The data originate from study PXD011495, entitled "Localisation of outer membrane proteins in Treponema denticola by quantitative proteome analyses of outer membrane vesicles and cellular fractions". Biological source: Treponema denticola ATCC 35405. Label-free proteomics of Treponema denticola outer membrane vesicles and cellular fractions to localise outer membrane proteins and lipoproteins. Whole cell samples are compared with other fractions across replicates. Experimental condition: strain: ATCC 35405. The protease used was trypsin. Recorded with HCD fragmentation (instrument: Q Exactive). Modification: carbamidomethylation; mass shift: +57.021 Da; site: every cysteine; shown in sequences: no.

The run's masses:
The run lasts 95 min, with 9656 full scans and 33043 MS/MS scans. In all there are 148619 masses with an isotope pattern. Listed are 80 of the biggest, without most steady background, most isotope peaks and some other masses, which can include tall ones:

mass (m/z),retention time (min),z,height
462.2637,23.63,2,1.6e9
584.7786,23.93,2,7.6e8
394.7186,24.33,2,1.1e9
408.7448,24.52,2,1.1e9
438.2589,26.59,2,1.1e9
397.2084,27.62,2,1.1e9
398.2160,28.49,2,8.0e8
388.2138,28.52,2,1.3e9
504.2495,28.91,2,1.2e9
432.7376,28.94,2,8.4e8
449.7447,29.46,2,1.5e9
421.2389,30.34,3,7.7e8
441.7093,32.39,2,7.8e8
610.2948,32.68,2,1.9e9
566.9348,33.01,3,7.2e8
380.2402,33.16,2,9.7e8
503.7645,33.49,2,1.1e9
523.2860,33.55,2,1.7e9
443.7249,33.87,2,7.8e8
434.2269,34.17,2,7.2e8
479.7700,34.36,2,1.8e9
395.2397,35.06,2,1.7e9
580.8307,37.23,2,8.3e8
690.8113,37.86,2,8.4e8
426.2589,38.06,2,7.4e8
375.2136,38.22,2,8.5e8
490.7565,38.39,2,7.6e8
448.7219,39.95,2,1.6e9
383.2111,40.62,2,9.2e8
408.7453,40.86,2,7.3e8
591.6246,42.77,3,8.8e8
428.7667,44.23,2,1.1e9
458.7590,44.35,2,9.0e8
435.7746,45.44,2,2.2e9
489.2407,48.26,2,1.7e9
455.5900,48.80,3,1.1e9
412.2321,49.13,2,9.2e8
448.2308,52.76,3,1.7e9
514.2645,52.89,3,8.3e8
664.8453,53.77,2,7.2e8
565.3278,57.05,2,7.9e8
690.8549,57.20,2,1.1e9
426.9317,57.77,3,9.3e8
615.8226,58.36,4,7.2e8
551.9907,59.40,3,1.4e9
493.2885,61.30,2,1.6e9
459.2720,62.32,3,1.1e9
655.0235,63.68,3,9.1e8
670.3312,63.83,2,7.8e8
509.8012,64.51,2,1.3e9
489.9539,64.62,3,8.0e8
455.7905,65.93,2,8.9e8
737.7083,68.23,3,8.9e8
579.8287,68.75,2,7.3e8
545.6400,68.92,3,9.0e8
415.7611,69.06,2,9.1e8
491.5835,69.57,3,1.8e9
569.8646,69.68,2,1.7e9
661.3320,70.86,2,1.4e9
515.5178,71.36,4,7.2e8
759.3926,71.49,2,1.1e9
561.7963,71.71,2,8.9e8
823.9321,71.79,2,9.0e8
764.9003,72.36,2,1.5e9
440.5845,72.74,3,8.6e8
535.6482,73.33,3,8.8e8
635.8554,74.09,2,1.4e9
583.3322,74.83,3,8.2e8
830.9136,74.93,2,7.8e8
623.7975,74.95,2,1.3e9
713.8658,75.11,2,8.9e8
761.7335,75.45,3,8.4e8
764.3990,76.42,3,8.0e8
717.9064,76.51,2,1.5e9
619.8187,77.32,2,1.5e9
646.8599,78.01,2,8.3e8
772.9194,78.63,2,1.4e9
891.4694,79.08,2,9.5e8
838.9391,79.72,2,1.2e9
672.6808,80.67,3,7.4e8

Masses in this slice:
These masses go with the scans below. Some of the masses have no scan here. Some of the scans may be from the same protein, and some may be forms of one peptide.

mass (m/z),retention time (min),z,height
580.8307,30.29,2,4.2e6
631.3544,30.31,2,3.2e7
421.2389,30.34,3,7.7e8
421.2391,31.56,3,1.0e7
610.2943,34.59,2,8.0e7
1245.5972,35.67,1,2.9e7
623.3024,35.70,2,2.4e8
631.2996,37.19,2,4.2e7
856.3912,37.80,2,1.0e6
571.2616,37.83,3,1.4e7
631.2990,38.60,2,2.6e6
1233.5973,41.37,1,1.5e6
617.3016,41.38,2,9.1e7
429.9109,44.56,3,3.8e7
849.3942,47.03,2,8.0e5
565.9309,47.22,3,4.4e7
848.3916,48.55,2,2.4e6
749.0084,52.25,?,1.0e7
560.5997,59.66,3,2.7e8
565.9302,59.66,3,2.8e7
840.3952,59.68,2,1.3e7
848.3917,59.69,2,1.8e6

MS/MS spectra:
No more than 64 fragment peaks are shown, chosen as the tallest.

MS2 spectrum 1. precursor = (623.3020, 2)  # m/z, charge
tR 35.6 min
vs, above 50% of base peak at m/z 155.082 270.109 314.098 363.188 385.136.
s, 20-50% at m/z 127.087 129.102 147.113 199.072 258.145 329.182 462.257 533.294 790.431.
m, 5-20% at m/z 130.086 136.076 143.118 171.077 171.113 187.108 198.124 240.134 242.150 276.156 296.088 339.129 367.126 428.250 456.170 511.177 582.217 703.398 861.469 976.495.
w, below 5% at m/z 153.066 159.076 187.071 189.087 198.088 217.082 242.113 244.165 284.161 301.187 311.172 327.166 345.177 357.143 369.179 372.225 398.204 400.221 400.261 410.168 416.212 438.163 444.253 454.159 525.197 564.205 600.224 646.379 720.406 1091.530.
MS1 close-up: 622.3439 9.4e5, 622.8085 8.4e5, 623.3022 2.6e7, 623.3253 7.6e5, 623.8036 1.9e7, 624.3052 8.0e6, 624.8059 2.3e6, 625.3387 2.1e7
Fragment ions: 127.09 a2; 129.10 y1-H2O; 130.09 y1-NH3; 143.12 int GL-CO; 147.11 y1; 155.08 b2; 159.08 int AS; 171.11 int GL; 187.07 int DA; 187.11 int VS; 189.09 int SE-CO; 199.07 int SE-H2O; 217.08 int SE; 242.11 a3; 242.15 int GLA; 258.15 y2-H2O; 270.11 b3; 276.16 y2; 329.18 int ASGL; 345.18 y3-H2O; 357.14 a4; 363.19 y3; 367.13 b4-H2O; 385.14 b4; 438.16 b5-H2O; 456.17 b5; 462.26 y4; 525.20 b6-H2O; 533.29 y5; 582.22 b7-H2O; 600.22 b7; 646.38 y6; 703.40 y7; 790.43 y8; 861.47 y9; 976.50 y10; 1091.53 y11
Likeliest peptide: [+26.0157]-AGDDASGLAVSEK (confidence 90%)
Protein: Flagellin (TDE_1004, Q73NZ6)

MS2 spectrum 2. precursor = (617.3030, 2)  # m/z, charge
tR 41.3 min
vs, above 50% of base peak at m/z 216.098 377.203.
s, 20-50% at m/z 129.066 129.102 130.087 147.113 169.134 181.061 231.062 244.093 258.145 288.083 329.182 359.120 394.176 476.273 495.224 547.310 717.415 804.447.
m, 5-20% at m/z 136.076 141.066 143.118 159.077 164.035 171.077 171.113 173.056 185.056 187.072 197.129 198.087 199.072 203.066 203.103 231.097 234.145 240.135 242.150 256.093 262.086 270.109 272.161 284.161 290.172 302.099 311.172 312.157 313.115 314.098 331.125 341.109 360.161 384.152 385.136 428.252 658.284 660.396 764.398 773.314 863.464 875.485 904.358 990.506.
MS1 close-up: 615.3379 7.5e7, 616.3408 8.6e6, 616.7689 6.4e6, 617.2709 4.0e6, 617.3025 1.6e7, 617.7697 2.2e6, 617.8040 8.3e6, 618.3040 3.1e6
Fragment ions: 129.07 b2; 129.10 y1-H2O; 130.09 y1-NH3; 141.07 int AS-H2O; 143.12 int GL-CO; 147.11 y1; 159.08 int AS; 171.11 int GL; 173.06 int GD; 187.07 int DA; 203.07 int DD-CO; 203.10 int SE[+14.0157]-CO; 216.10 a3; 231.06 int DD; 231.10 int SE[+14.0157]; 240.14 int SGL-H2O; 242.15 int GLA; 244.09 b3; 258.15 int SGL; 272.16 y2-H2O; 288.08 int GDD; 290.17 y2; 302.10 int DDA; 329.18 int ASGL; 331.13 a4; 341.11 b4-H2O; 359.12 b4; 377.20 y3; 476.27 y4; 547.31 y5; 660.40 y6; 717.42 y7; 804.45 y8; 875.49 y9; 990.51 y10
Likeliest peptide: AGDDASGLAVSE[+14.0157]K (confidence 90%)
Protein: Flagellin (TDE_1004, Q73NZ6)

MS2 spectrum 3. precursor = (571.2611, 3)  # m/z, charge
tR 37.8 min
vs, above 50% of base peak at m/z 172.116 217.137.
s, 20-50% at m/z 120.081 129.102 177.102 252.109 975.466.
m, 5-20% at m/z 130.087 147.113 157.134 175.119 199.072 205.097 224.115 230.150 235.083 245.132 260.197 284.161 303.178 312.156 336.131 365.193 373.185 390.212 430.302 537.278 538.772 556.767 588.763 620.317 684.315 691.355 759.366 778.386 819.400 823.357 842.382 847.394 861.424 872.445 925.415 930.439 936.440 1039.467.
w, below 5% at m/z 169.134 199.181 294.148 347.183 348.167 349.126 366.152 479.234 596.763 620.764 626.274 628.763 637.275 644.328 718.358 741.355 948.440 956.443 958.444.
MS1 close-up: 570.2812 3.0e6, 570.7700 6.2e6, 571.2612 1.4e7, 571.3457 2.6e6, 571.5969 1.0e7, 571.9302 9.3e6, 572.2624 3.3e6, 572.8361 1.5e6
Fragment ions: 120.08 imm F; 175.12 y1; 217.14 a2; 245.13 b2; 303.18 y2; 365.19 int INH; 366.15 int NHN; 373.19 y3-NH3; 390.21 y3; 479.23 int INHN; 537.28 y4; 588.76 y10-CH4SO^2; 620.32 y5-CH4SO; 620.76 y10^2; 684.32 y5; 691.36 y6-CH4SO; 778.39 y7-CH4SO; 842.38 y7; 925.42 y8-CH4SO; 1039.47 y9-CH4SO
Likeliest peptide: MIINHNM[+15.9949]SAM[+15.9949]FSQR (confidence 99%)
Protein: Flagellin (TDE_1004, Q73NZ6)

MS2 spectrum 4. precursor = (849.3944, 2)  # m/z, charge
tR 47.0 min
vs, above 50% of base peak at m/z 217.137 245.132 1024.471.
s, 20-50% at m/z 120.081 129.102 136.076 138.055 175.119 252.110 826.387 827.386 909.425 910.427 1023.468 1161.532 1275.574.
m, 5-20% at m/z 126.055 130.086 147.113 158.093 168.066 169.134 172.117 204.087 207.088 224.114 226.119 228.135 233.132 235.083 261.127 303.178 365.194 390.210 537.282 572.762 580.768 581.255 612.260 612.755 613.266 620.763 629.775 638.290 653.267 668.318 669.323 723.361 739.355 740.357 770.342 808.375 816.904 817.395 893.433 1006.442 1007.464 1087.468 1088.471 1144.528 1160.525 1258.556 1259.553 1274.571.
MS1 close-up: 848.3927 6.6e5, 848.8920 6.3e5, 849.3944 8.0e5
Fragment ions: 120.08 imm F; 158.09 y1-NH3; 175.12 y1; 217.14 a2; 245.13 b2; 303.18 y2; 365.19 int INH; 390.21 y3; 537.28 y4; 668.32 y5; 669.32 y5 M+1; 723.36 b6; 739.36 y6; 740.36 y6 M+1; 808.38 y7-H2O; 826.39 y7; 827.39 y7 M+1; 893.43 b8-CH4SO; 909.43 y8-CH4SO; 910.43 y8-CH4SO M+1; 1023.47 y9-CH4SO; 1024.47 y9-CH4SO M+1; 1087.47 y9; 1088.47 y9 M+1; 1160.53 y10-CH4SO; 1161.53 y10-CH4SO M+1; 1274.57 y11-CH4SO; 1275.57 y11-CH4SO M+1
Likeliest peptide: MIINHNM[+15.9949]SAMFSQR isolated at M+2 (confidence 99%)
Protein: Flagellin (TDE_1004, Q73NZ6)

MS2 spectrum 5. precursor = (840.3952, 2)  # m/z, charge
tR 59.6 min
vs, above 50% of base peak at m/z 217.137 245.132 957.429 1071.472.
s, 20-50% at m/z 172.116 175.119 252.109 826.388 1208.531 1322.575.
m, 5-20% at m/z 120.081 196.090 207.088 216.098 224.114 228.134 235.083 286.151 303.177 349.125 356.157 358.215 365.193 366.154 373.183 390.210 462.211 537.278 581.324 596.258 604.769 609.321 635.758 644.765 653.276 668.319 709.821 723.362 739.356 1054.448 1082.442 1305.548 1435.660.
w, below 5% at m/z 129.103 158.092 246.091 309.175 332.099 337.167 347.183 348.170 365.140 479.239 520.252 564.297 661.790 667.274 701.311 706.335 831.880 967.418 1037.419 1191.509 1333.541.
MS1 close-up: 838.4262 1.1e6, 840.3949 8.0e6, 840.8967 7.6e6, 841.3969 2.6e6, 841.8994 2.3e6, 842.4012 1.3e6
Compared with scan 3, this peptide measures about 31.99 Da lighter. The peaks in common include that scan's b2, y1, y2, y3 and y4. Shifted by that mass, divided by the ion's charge: scan 3's y10^2 to 604.77.
Fragment ions: 120.08 imm F; 158.09 y1-NH3; 175.12 y1; 216.10 int SQ; 217.14 a2; 224.11 int NH-CO; 228.13 int IN; 245.13 b2; 246.09 int NM; 252.11 int NH; 286.15 y2-NH3; 303.18 y2; 358.22 b3; 365.19 int INH; 366.15 int NHN; 373.18 y3-NH3; 390.21 y3; 462.21 b8-H2O^2; 479.24 int INHN; 520.25 y4-NH3; 537.28 y4; 581.32 a5; 596.26 y10-NH3^2; 604.77 y10^2; 609.32 b5; 653.28 y11-NH3^2; 661.79 y11^2; 668.32 y5; 706.34 b6-NH3; 709.82 y12-NH3^2; 723.36 b6; 739.36 y6; 826.39 y7; 831.88 parent-NH3^2; 957.43 y8; 1054.45 y9-NH3; 1071.47 y9; 1191.51 y10-NH3; 1208.53 y10; 1305.55 y11-NH3; 1322.58 y11; 1435.66 y12
Likeliest peptide: MIINHNMSAMFSQR (confidence 99%)
Protein: Flagellin (TDE_1004, Q73NZ6)

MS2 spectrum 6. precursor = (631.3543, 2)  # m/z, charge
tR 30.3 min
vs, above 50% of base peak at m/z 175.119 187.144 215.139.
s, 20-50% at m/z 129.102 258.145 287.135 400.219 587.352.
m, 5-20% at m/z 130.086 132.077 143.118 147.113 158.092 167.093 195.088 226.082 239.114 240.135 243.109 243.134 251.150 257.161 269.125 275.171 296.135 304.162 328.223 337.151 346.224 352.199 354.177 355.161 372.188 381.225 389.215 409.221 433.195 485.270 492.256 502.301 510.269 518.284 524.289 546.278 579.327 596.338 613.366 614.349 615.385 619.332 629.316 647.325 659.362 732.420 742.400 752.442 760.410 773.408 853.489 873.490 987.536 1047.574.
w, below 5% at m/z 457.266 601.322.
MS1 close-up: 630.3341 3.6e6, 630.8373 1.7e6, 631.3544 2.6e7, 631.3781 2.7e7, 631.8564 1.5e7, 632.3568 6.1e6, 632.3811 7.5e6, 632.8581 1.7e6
Fragment ions: 129.10 y1-H2O; 130.09 y1-NH3; 147.11 y1; 167.09 int GH-CO; 187.14 a2; 195.09 int GH; 215.14 b2; 239.11 int HT; 243.11 int NQ; 251.15 int HL; 257.16 y2-H2O; 258.15 y2-NH3; 275.17 y2; 296.14 int GHT; 352.20 int THL; 372.19 y3-NH3; 381.23 a4; 389.22 y3; 409.22 b4; 433.20 int GHTH; 485.27 y4-NH3; 492.26 b5-H2O; 502.30 y4; 510.27 b5; 524.29 y9^2; 615.39 y5; 619.33 a6; 629.32 b6-H2O; 647.33 b6; 732.42 a7; 742.40 b7-H2O; 752.44 y6; 760.41 b7; 853.49 y7; 873.49 b8; 987.54 b9; 1047.57 y9
Likeliest peptide: TLGHTHLLNQK (confidence 99%)
Protein: Flagellin (TDE_1004, Q73NZ6)

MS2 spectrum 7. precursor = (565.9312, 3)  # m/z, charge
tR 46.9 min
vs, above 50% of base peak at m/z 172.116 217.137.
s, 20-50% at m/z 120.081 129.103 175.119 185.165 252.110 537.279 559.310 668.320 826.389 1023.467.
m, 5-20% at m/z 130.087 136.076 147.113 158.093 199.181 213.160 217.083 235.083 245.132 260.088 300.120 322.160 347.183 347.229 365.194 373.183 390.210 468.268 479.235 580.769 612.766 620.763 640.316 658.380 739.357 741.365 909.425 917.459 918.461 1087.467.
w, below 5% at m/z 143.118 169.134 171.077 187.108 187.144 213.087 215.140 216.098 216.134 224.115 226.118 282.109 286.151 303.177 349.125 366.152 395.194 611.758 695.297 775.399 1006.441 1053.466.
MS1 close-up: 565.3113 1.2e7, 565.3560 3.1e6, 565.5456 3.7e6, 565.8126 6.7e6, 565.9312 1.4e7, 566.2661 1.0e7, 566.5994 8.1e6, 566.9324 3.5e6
Relative to scan 3, the neutral mass is about 15.99 Da lighter. Shared peaks include scan 3's b2, y1, y2, y3 and y4. Moved by the same mass, divided by the ion's charge: scan 3's y5 to 668.32, y7 to 826.39, y10^2 to 612.77.
Fragment ions: 120.08 imm F; 158.09 y1-NH3; 175.12 y1; 217.14 a2; 245.13 b2; 286.15 y2-NH3; 303.18 y2; 365.19 int INH; 366.15 int NHN; 373.18 y3-NH3; 390.21 y3; 479.24 int INHN; 537.28 y4; 580.77 y10-CH4SO^2; 612.77 y10^2; 668.32 y5; 739.36 y6; 826.39 y7; 909.43 y8-CH4SO; 1023.47 y9-CH4SO; 1087.47 y9
Likeliest peptide: MIINHNM[+15.9949]SAMFSQR (confidence 99%)
Protein: Flagellin (TDE_1004, Q73NZ6)

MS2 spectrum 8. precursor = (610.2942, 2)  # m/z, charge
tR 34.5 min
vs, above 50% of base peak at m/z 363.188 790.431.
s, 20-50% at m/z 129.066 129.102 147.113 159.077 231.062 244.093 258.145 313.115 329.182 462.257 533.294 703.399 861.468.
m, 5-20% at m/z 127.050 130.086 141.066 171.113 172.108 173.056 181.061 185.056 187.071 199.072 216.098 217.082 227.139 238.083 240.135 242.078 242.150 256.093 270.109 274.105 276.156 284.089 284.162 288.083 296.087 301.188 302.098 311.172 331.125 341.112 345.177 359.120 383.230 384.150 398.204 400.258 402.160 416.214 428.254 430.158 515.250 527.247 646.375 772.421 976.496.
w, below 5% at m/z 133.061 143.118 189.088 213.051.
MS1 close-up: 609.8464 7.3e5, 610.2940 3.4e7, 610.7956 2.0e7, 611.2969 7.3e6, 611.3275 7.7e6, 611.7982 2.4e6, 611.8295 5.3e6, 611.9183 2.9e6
Against scan 2, this peptide measures about 14.02 Da lighter. The peaks in common include that scan's b2, b3, b4 and y1. Moved by the same mass: scan 2's y2 to 276.16, y3 to 363.19, y4 to 462.26, y5 to 533.29, y6 to 646.38.
Fragment ions: 129.07 b2; 129.10 y1-H2O; 130.09 y1-NH3; 141.07 int AS-H2O; 143.12 int GL-CO; 147.11 y1; 159.08 int AS; 171.11 int GL; 173.06 int GD; 187.07 int DA; 189.09 int SE-CO; 199.07 int SE-H2O; 216.10 a3; 217.08 int SE; 231.06 int DD; 242.15 int GLA; 244.09 b3; 256.09 int DAS-H2O; 258.15 y2-H2O; 274.11 int DAS; 276.16 y2; 288.08 int GDD; 302.10 int DDA; 329.18 int ASGL; 331.13 a4; 341.11 b4-H2O; 345.18 y3-H2O; 359.12 b4; 363.19 y3; 402.16 a5; 430.16 b5; 462.26 y4; 533.29 y5; 646.38 y6; 703.40 y7; 772.42 y8-H2O; 790.43 y8; 861.47 y9; 976.50 y10
Likeliest peptide: AGDDASGLAVSEK (confidence 99%)
Protein: Flagellin (TDE_1004, Q73NZ6)

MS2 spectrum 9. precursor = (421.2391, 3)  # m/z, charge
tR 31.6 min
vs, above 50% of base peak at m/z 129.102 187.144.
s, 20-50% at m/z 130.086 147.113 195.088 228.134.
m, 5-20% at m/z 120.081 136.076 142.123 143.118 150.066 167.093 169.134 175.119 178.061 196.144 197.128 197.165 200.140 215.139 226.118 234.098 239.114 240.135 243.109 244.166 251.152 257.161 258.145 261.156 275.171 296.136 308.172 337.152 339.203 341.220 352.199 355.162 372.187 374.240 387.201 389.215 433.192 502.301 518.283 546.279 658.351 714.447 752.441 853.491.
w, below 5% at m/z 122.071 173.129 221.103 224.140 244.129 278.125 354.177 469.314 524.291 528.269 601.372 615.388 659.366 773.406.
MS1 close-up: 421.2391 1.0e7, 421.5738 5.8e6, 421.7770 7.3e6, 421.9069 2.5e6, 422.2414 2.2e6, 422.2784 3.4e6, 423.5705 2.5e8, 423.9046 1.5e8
The same neutral mass as scan 6, in a different charge state. The peaks in common include that scan's y1, y2, y3, y4, y5, y6, y7 and y9^2.
Fragment ions: 129.10 y1-H2O; 130.09 y1-NH3; 147.11 y1; 187.14 a2; 197.13 b2-H2O; 215.14 b2; 244.17 a3; 257.16 y2-H2O; 258.15 y2-NH3; 275.17 y2; 278.13 int GHT-H2O; 296.14 int GHT; 308.17 int LGH; 341.22 int LLN; 352.20 int THL; 372.19 y3-NH3; 389.22 y3; 433.19 int GHTH; 502.30 y4; 524.29 y9^2; 615.39 y5; 752.44 y6; 853.49 y7
Likeliest peptide: TLGHTHLLNQK (confidence 99%)
Protein: Flagellin (TDE_1004, Q73NZ6)

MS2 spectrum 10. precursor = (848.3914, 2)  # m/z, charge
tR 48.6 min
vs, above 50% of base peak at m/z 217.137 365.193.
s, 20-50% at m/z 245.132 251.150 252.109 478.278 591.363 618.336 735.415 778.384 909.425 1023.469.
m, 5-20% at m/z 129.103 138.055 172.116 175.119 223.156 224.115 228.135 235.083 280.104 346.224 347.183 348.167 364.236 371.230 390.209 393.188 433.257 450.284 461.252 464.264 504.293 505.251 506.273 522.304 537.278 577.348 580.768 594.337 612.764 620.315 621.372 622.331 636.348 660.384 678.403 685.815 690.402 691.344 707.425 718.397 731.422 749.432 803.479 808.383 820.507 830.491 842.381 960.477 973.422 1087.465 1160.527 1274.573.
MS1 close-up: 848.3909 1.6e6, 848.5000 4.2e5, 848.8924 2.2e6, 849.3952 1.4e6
Same neutral mass as scan 7, in a different charge state, but 2 min later. A modification may sit on another residue here, which would move the fragments between the two sites. The peaks in common include scan 7's b2, y1, y3, y4, y9 and y10^2.
Fragment ions: 175.12 y1; 217.14 a2; 245.13 b2; 390.21 y3; 537.28 y4; 580.77 y10-CH4SO^2; 612.76 y10^2; 620.32 y5-CH4SO; 778.38 y7-CH4SO; 842.38 y7; 909.43 y8-CH4SO; 973.42 y8; 1023.47 y9-CH4SO; 1087.47 y9; 1160.53 y10-CH4SO; 1274.57 y11-CH4SO
Likeliest peptide: MIINHNMSAM[+15.9949]FSQR (confidence 85%); MIINHNM[+15.9949]SAMFSQR (confidence 15%)
These differ only in where the modification sits.
Protein: Flagellin (TDE_1004, Q73NZ6)

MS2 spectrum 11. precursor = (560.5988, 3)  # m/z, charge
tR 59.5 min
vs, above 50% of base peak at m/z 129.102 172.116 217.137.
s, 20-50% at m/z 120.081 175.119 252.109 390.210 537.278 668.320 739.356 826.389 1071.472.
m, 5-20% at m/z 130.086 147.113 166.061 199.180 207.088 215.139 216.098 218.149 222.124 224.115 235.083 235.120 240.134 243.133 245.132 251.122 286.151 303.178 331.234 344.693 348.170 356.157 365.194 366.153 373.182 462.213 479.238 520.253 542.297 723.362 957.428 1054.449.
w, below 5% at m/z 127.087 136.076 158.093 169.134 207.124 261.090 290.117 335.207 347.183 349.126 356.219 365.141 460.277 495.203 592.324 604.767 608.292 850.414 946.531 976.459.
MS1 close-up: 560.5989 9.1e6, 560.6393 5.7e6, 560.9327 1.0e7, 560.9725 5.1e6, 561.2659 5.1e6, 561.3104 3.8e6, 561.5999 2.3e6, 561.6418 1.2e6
The same neutral mass as scan 5, at another charge and at about the same time. The peaks in common include scan 5's y3, y4, y5, y6, y7, y8, y9 and y10^2.
Fragment ions: 120.08 imm F; 158.09 y1-NH3; 175.12 y1; 216.10 int SQ; 217.14 a2; 224.12 int NH-CO; 245.13 b2; 252.11 int NH; 286.15 y2-NH3; 290.12 int MSA; 303.18 y2; 365.19 int INH; 366.15 int NHN; 373.18 y3-NH3; 390.21 y3; 462.21 b8-H2O^2; 479.24 int INHN; 520.25 y4-NH3; 537.28 y4; 604.77 y10^2; 668.32 y5; 723.36 b6; 739.36 y6; 826.39 y7; 957.43 y8; 1054.45 y9-NH3; 1071.47 y9
Likeliest peptide: MIINHNMSAMFSQR (confidence 99%)
Protein: Flagellin (TDE_1004, Q73NZ6)

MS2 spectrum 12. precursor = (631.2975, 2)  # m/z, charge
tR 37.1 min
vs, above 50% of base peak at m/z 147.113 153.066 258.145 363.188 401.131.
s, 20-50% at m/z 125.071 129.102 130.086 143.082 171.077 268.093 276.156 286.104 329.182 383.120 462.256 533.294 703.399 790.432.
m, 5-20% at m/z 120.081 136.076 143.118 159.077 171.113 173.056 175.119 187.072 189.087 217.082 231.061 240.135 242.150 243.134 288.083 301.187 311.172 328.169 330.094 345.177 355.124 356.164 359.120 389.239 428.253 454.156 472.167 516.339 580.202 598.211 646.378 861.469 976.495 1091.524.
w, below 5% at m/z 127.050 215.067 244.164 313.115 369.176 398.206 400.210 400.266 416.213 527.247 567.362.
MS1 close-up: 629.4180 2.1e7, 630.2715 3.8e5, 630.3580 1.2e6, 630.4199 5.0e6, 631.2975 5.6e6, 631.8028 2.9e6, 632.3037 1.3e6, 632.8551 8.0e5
Compared with scan 8, the neutral mass is about 42.01 Da heavier. Recurring here: scan 8's y3, y4, y5, y6, y7, y8, y9 and y10. Moved by the same mass: that scan's b2 to 171.08, b3 to 286.10, b4 to 401.13, b5 to 472.17.
Fragment ions: 129.10 y1-H2O; 130.09 y1-NH3; 143.08 a2; 143.12 int GL-CO; 147.11 y1; 153.07 b2-H2O; 159.08 int AS; 171.08 b2; 171.11 int GL; 173.06 int GD; 187.07 int DA; 189.09 int SE-CO; 217.08 int SE; 231.06 int DD; 242.15 int GLA; 258.15 y2-H2O; 268.09 b3-H2O; 276.16 y2; 286.10 b3; 288.08 int GDD; 329.18 int ASGL; 345.18 y3-H2O; 359.12 int GDDA; 363.19 y3; 383.12 b4-H2O; 401.13 b4; 454.16 b5-H2O; 462.26 y4; 472.17 b5; 533.29 y5; 598.21 b7-H2O; 646.38 y6; 703.40 y7; 790.43 y8; 861.47 y9; 976.50 y10; 1091.52 y11
Likeliest peptide: [+42.0106]-AGDDASGLAVSEK (confidence 80%)
Protein: Flagellin (TDE_1004, Q73NZ6), if the peptide is right

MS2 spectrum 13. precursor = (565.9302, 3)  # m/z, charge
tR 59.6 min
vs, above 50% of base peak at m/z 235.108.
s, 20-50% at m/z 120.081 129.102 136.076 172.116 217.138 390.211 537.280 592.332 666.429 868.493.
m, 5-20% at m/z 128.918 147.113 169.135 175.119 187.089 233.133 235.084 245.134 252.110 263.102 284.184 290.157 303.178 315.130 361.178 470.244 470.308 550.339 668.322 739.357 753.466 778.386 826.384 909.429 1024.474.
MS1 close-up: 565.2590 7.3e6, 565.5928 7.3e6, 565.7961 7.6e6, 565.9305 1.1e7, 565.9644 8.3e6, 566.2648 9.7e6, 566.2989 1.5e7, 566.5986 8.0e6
The same neutral mass as scan 10, in a different charge state, but 11 min later. A modification may sit on another residue here, which would move the fragments between the two sites. The peaks in common include that scan's b2, y1, y3 and y4.
Fragment ions: 120.08 imm F; 175.12 y1; 217.14 a2; 245.13 b2; 303.18 y2; 361.18 y6-H2O^2; 390.21 y3; 537.28 y4; 668.32 y5; 739.36 y6; 826.38 y7; 909.43 y8-CH4SO
Likeliest peptide: MIINHNM[+15.9949]SAMFSQR (confidence 95%)
Protein: Flagellin (TDE_1004, Q73NZ6)

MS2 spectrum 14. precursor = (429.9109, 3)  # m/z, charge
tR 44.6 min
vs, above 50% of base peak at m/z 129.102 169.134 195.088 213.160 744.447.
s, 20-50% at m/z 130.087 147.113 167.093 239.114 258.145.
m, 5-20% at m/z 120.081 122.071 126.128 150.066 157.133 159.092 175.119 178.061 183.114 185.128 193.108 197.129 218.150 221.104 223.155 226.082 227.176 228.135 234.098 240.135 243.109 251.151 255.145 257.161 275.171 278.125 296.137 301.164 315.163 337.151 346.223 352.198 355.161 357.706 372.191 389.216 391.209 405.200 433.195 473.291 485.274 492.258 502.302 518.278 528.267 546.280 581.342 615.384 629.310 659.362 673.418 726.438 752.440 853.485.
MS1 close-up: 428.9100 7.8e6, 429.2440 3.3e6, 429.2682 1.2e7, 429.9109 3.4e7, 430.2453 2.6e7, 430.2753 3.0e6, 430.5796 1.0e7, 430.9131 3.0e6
Against scan 9, this peptide measures about 26.02 Da heavier. Shared peaks include that scan's y1, y2, y3, y4, y5, y6 and y7.
Fragment ions: 129.10 y1-H2O; 130.09 y1-NH3; 147.11 y1; 213.16 a2; 257.16 y2-H2O; 258.15 y2-NH3; 275.17 y2; 278.13 int GHT-H2O; 296.14 int GHT; 352.20 int THL; 372.19 y3-NH3; 389.22 y3; 433.20 int GHTH; 485.27 y4-NH3; 502.30 y4; 518.28 b5-H2O; 615.38 y5; 752.44 y6; 853.49 y7
Likeliest peptide: [+26.0157]-TLGHTHLLNQK (confidence 70%)
Protein: Flagellin (TDE_1004, Q73NZ6), if the peptide is right

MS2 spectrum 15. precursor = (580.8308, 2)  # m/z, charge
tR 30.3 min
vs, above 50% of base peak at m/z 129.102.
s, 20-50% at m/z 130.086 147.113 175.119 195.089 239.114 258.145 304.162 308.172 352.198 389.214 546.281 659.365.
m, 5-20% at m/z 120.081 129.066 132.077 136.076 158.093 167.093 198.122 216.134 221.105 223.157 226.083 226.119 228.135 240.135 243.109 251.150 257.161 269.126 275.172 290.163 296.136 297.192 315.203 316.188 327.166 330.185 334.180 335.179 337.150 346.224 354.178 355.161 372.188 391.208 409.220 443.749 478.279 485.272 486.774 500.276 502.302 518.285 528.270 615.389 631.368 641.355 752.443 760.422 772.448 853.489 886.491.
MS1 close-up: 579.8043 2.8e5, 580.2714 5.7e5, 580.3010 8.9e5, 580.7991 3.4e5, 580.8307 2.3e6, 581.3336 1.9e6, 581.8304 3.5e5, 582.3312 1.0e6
Compared with scan 6, the neutral mass is about 101.05 Da lighter. The two peak together, so the shorter may have broken off the longer in the ion source. Recurring here: that scan's y1, y2, y3, y4, y5, y6 and y7. Moved by the same mass: that scan's b4 to 308.17 (b3 here), b5 to 409.22 (b4 here), b6 to 546.28 (b5 here), b7 to 659.37 (b6 here), b8 to 772.45 (b7 here).
Fragment ions: 129.10 y1-H2O; 130.09 y1-NH3; 147.11 y1; 167.09 int GH-CO; 195.09 int GH; 221.11 int HT-H2O; 223.16 int HL-CO; 228.14 int LN; 239.11 int HT; 243.11 int NQ; 251.15 int HL; 257.16 y2-H2O; 258.15 y2-NH3; 275.17 y2; 290.16 b3-H2O; 296.14 int GHT; 308.17 b3; 330.19 b6^2; 352.20 int THL; 372.19 y3-NH3; 389.21 y3; 391.21 b4-H2O; 409.22 b4; 443.75 b8^2; 478.28 int HLLN; 485.27 y4-NH3; 486.77 y8-H2O^2; 502.30 y4; 518.29 a5; 528.27 b5-H2O; 546.28 b5; 615.39 y5; 631.37 a6; 641.36 b6-H2O; 659.37 b6; 752.44 y6; 772.45 b7; 853.49 y7; 886.49 b8
Likeliest peptide: LGHTHLLNQK (confidence 99%)
Protein: Flagellin (TDE_1004, Q73NZ6)

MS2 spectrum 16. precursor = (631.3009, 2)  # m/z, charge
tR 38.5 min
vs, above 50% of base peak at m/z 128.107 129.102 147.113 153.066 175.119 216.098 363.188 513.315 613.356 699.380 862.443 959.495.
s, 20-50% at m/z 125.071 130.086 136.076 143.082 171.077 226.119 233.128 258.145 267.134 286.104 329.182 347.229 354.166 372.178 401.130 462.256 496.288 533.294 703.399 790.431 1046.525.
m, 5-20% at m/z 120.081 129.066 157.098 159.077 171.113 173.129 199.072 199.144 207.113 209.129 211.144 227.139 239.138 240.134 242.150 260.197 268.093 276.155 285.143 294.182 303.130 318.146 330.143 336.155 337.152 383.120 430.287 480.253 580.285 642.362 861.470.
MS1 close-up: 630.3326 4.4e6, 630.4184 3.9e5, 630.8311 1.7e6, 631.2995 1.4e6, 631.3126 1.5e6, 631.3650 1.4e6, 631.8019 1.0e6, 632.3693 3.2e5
Relative to scan 8, this peptide measures about 42.01 Da heavier. Shared peaks include that scan's y1, y2, y3, y4, y5, y7, y8 and y9. Moved by the same mass: that scan's b2 to 171.08, b3 to 286.10, b4 to 401.13.
Fragment ions: 129.10 y1-H2O; 130.09 y1-NH3; 143.08 a2; 147.11 y1; 153.07 b2-H2O; 171.08 b2; 216.10 int ASG; 242.15 int GLA; 258.15 y2-H2O; 268.09 b3-H2O; 276.16 y2; 286.10 b3; 329.18 int ASGL; 363.19 y3; 383.12 b4-H2O; 401.13 b4; 462.26 y4; 533.29 y5; 703.40 y7; 790.43 y8; 861.47 y9
Likeliest peptide: [+42.0106]-AGDDASGLAVSEK (confidence 75%)
Protein: Flagellin (TDE_1004, Q73NZ6), if the peptide is right

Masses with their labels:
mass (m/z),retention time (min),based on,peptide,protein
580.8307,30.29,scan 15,LGHTHLLNQK,Flagellin (Q73NZ6)
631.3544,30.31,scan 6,TLGHTHLLNQK,Flagellin (Q73NZ6)
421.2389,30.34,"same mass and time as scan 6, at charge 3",TLGHTHLLNQK,Flagellin (Q73NZ6)
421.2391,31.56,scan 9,TLGHTHLLNQK,Flagellin (Q73NZ6)
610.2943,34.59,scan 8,AGDDASGLAVSEK,Flagellin (Q73NZ6)
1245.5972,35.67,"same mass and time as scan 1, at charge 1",[+26.0157]-AGDDASGLAVSEK,Flagellin (Q73NZ6)
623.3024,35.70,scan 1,[+26.0157]-AGDDASGLAVSEK,Flagellin (Q73NZ6)
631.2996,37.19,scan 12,[+42.0106]-AGDDASGLAVSEK (uncertain),"Flagellin (Q73NZ6), if the peptide is right"
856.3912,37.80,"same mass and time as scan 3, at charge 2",MIINHNM[+15.9949]SAM[+15.9949]FSQR,Flagellin (Q73NZ6)
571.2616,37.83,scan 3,MIINHNM[+15.9949]SAM[+15.9949]FSQR,Flagellin (Q73NZ6)
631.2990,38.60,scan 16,[+42.0106]-AGDDASGLAVSEK (uncertain),"Flagellin (Q73NZ6), if the peptide is right"
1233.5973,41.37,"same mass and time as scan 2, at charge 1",AGDDASGLAVSE[+14.0157]K,Flagellin (Q73NZ6)
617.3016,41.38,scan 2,AGDDASGLAVSE[+14.0157]K,Flagellin (Q73NZ6)
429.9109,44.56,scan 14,[+26.0157]-TLGHTHLLNQK (uncertain),"Flagellin (Q73NZ6), if the peptide is right"
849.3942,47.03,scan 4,MIINHNM[+15.9949]SAMFSQR isolated at M+2,Flagellin (Q73NZ6)
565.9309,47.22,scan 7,MIINHNM[+15.9949]SAMFSQR,Flagellin (Q73NZ6)
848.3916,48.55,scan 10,MIINHNMSAM[+15.9949]FSQR (site uncertain),Flagellin (Q73NZ6)
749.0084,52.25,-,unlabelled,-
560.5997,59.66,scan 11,MIINHNMSAMFSQR,Flagellin (Q73NZ6)
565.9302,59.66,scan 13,MIINHNM[+15.9949]SAMFSQR,Flagellin (Q73NZ6)
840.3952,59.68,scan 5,MIINHNMSAMFSQR,Flagellin (Q73NZ6)
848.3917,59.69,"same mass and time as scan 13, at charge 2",MIINHNM[+15.9949]SAMFSQR,Flagellin (Q73NZ6)

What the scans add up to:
- Scans 1, 2, 3, 4, 5, 6, 7, 8, 9, 10, 11, 13 and 15: 4 peptides of Flagellin (TDE_1004, Q73NZ6). These scans cover residues 1-25 and 39-51 of its 286 residues. Scans 12, 14 and 16 may belong here too.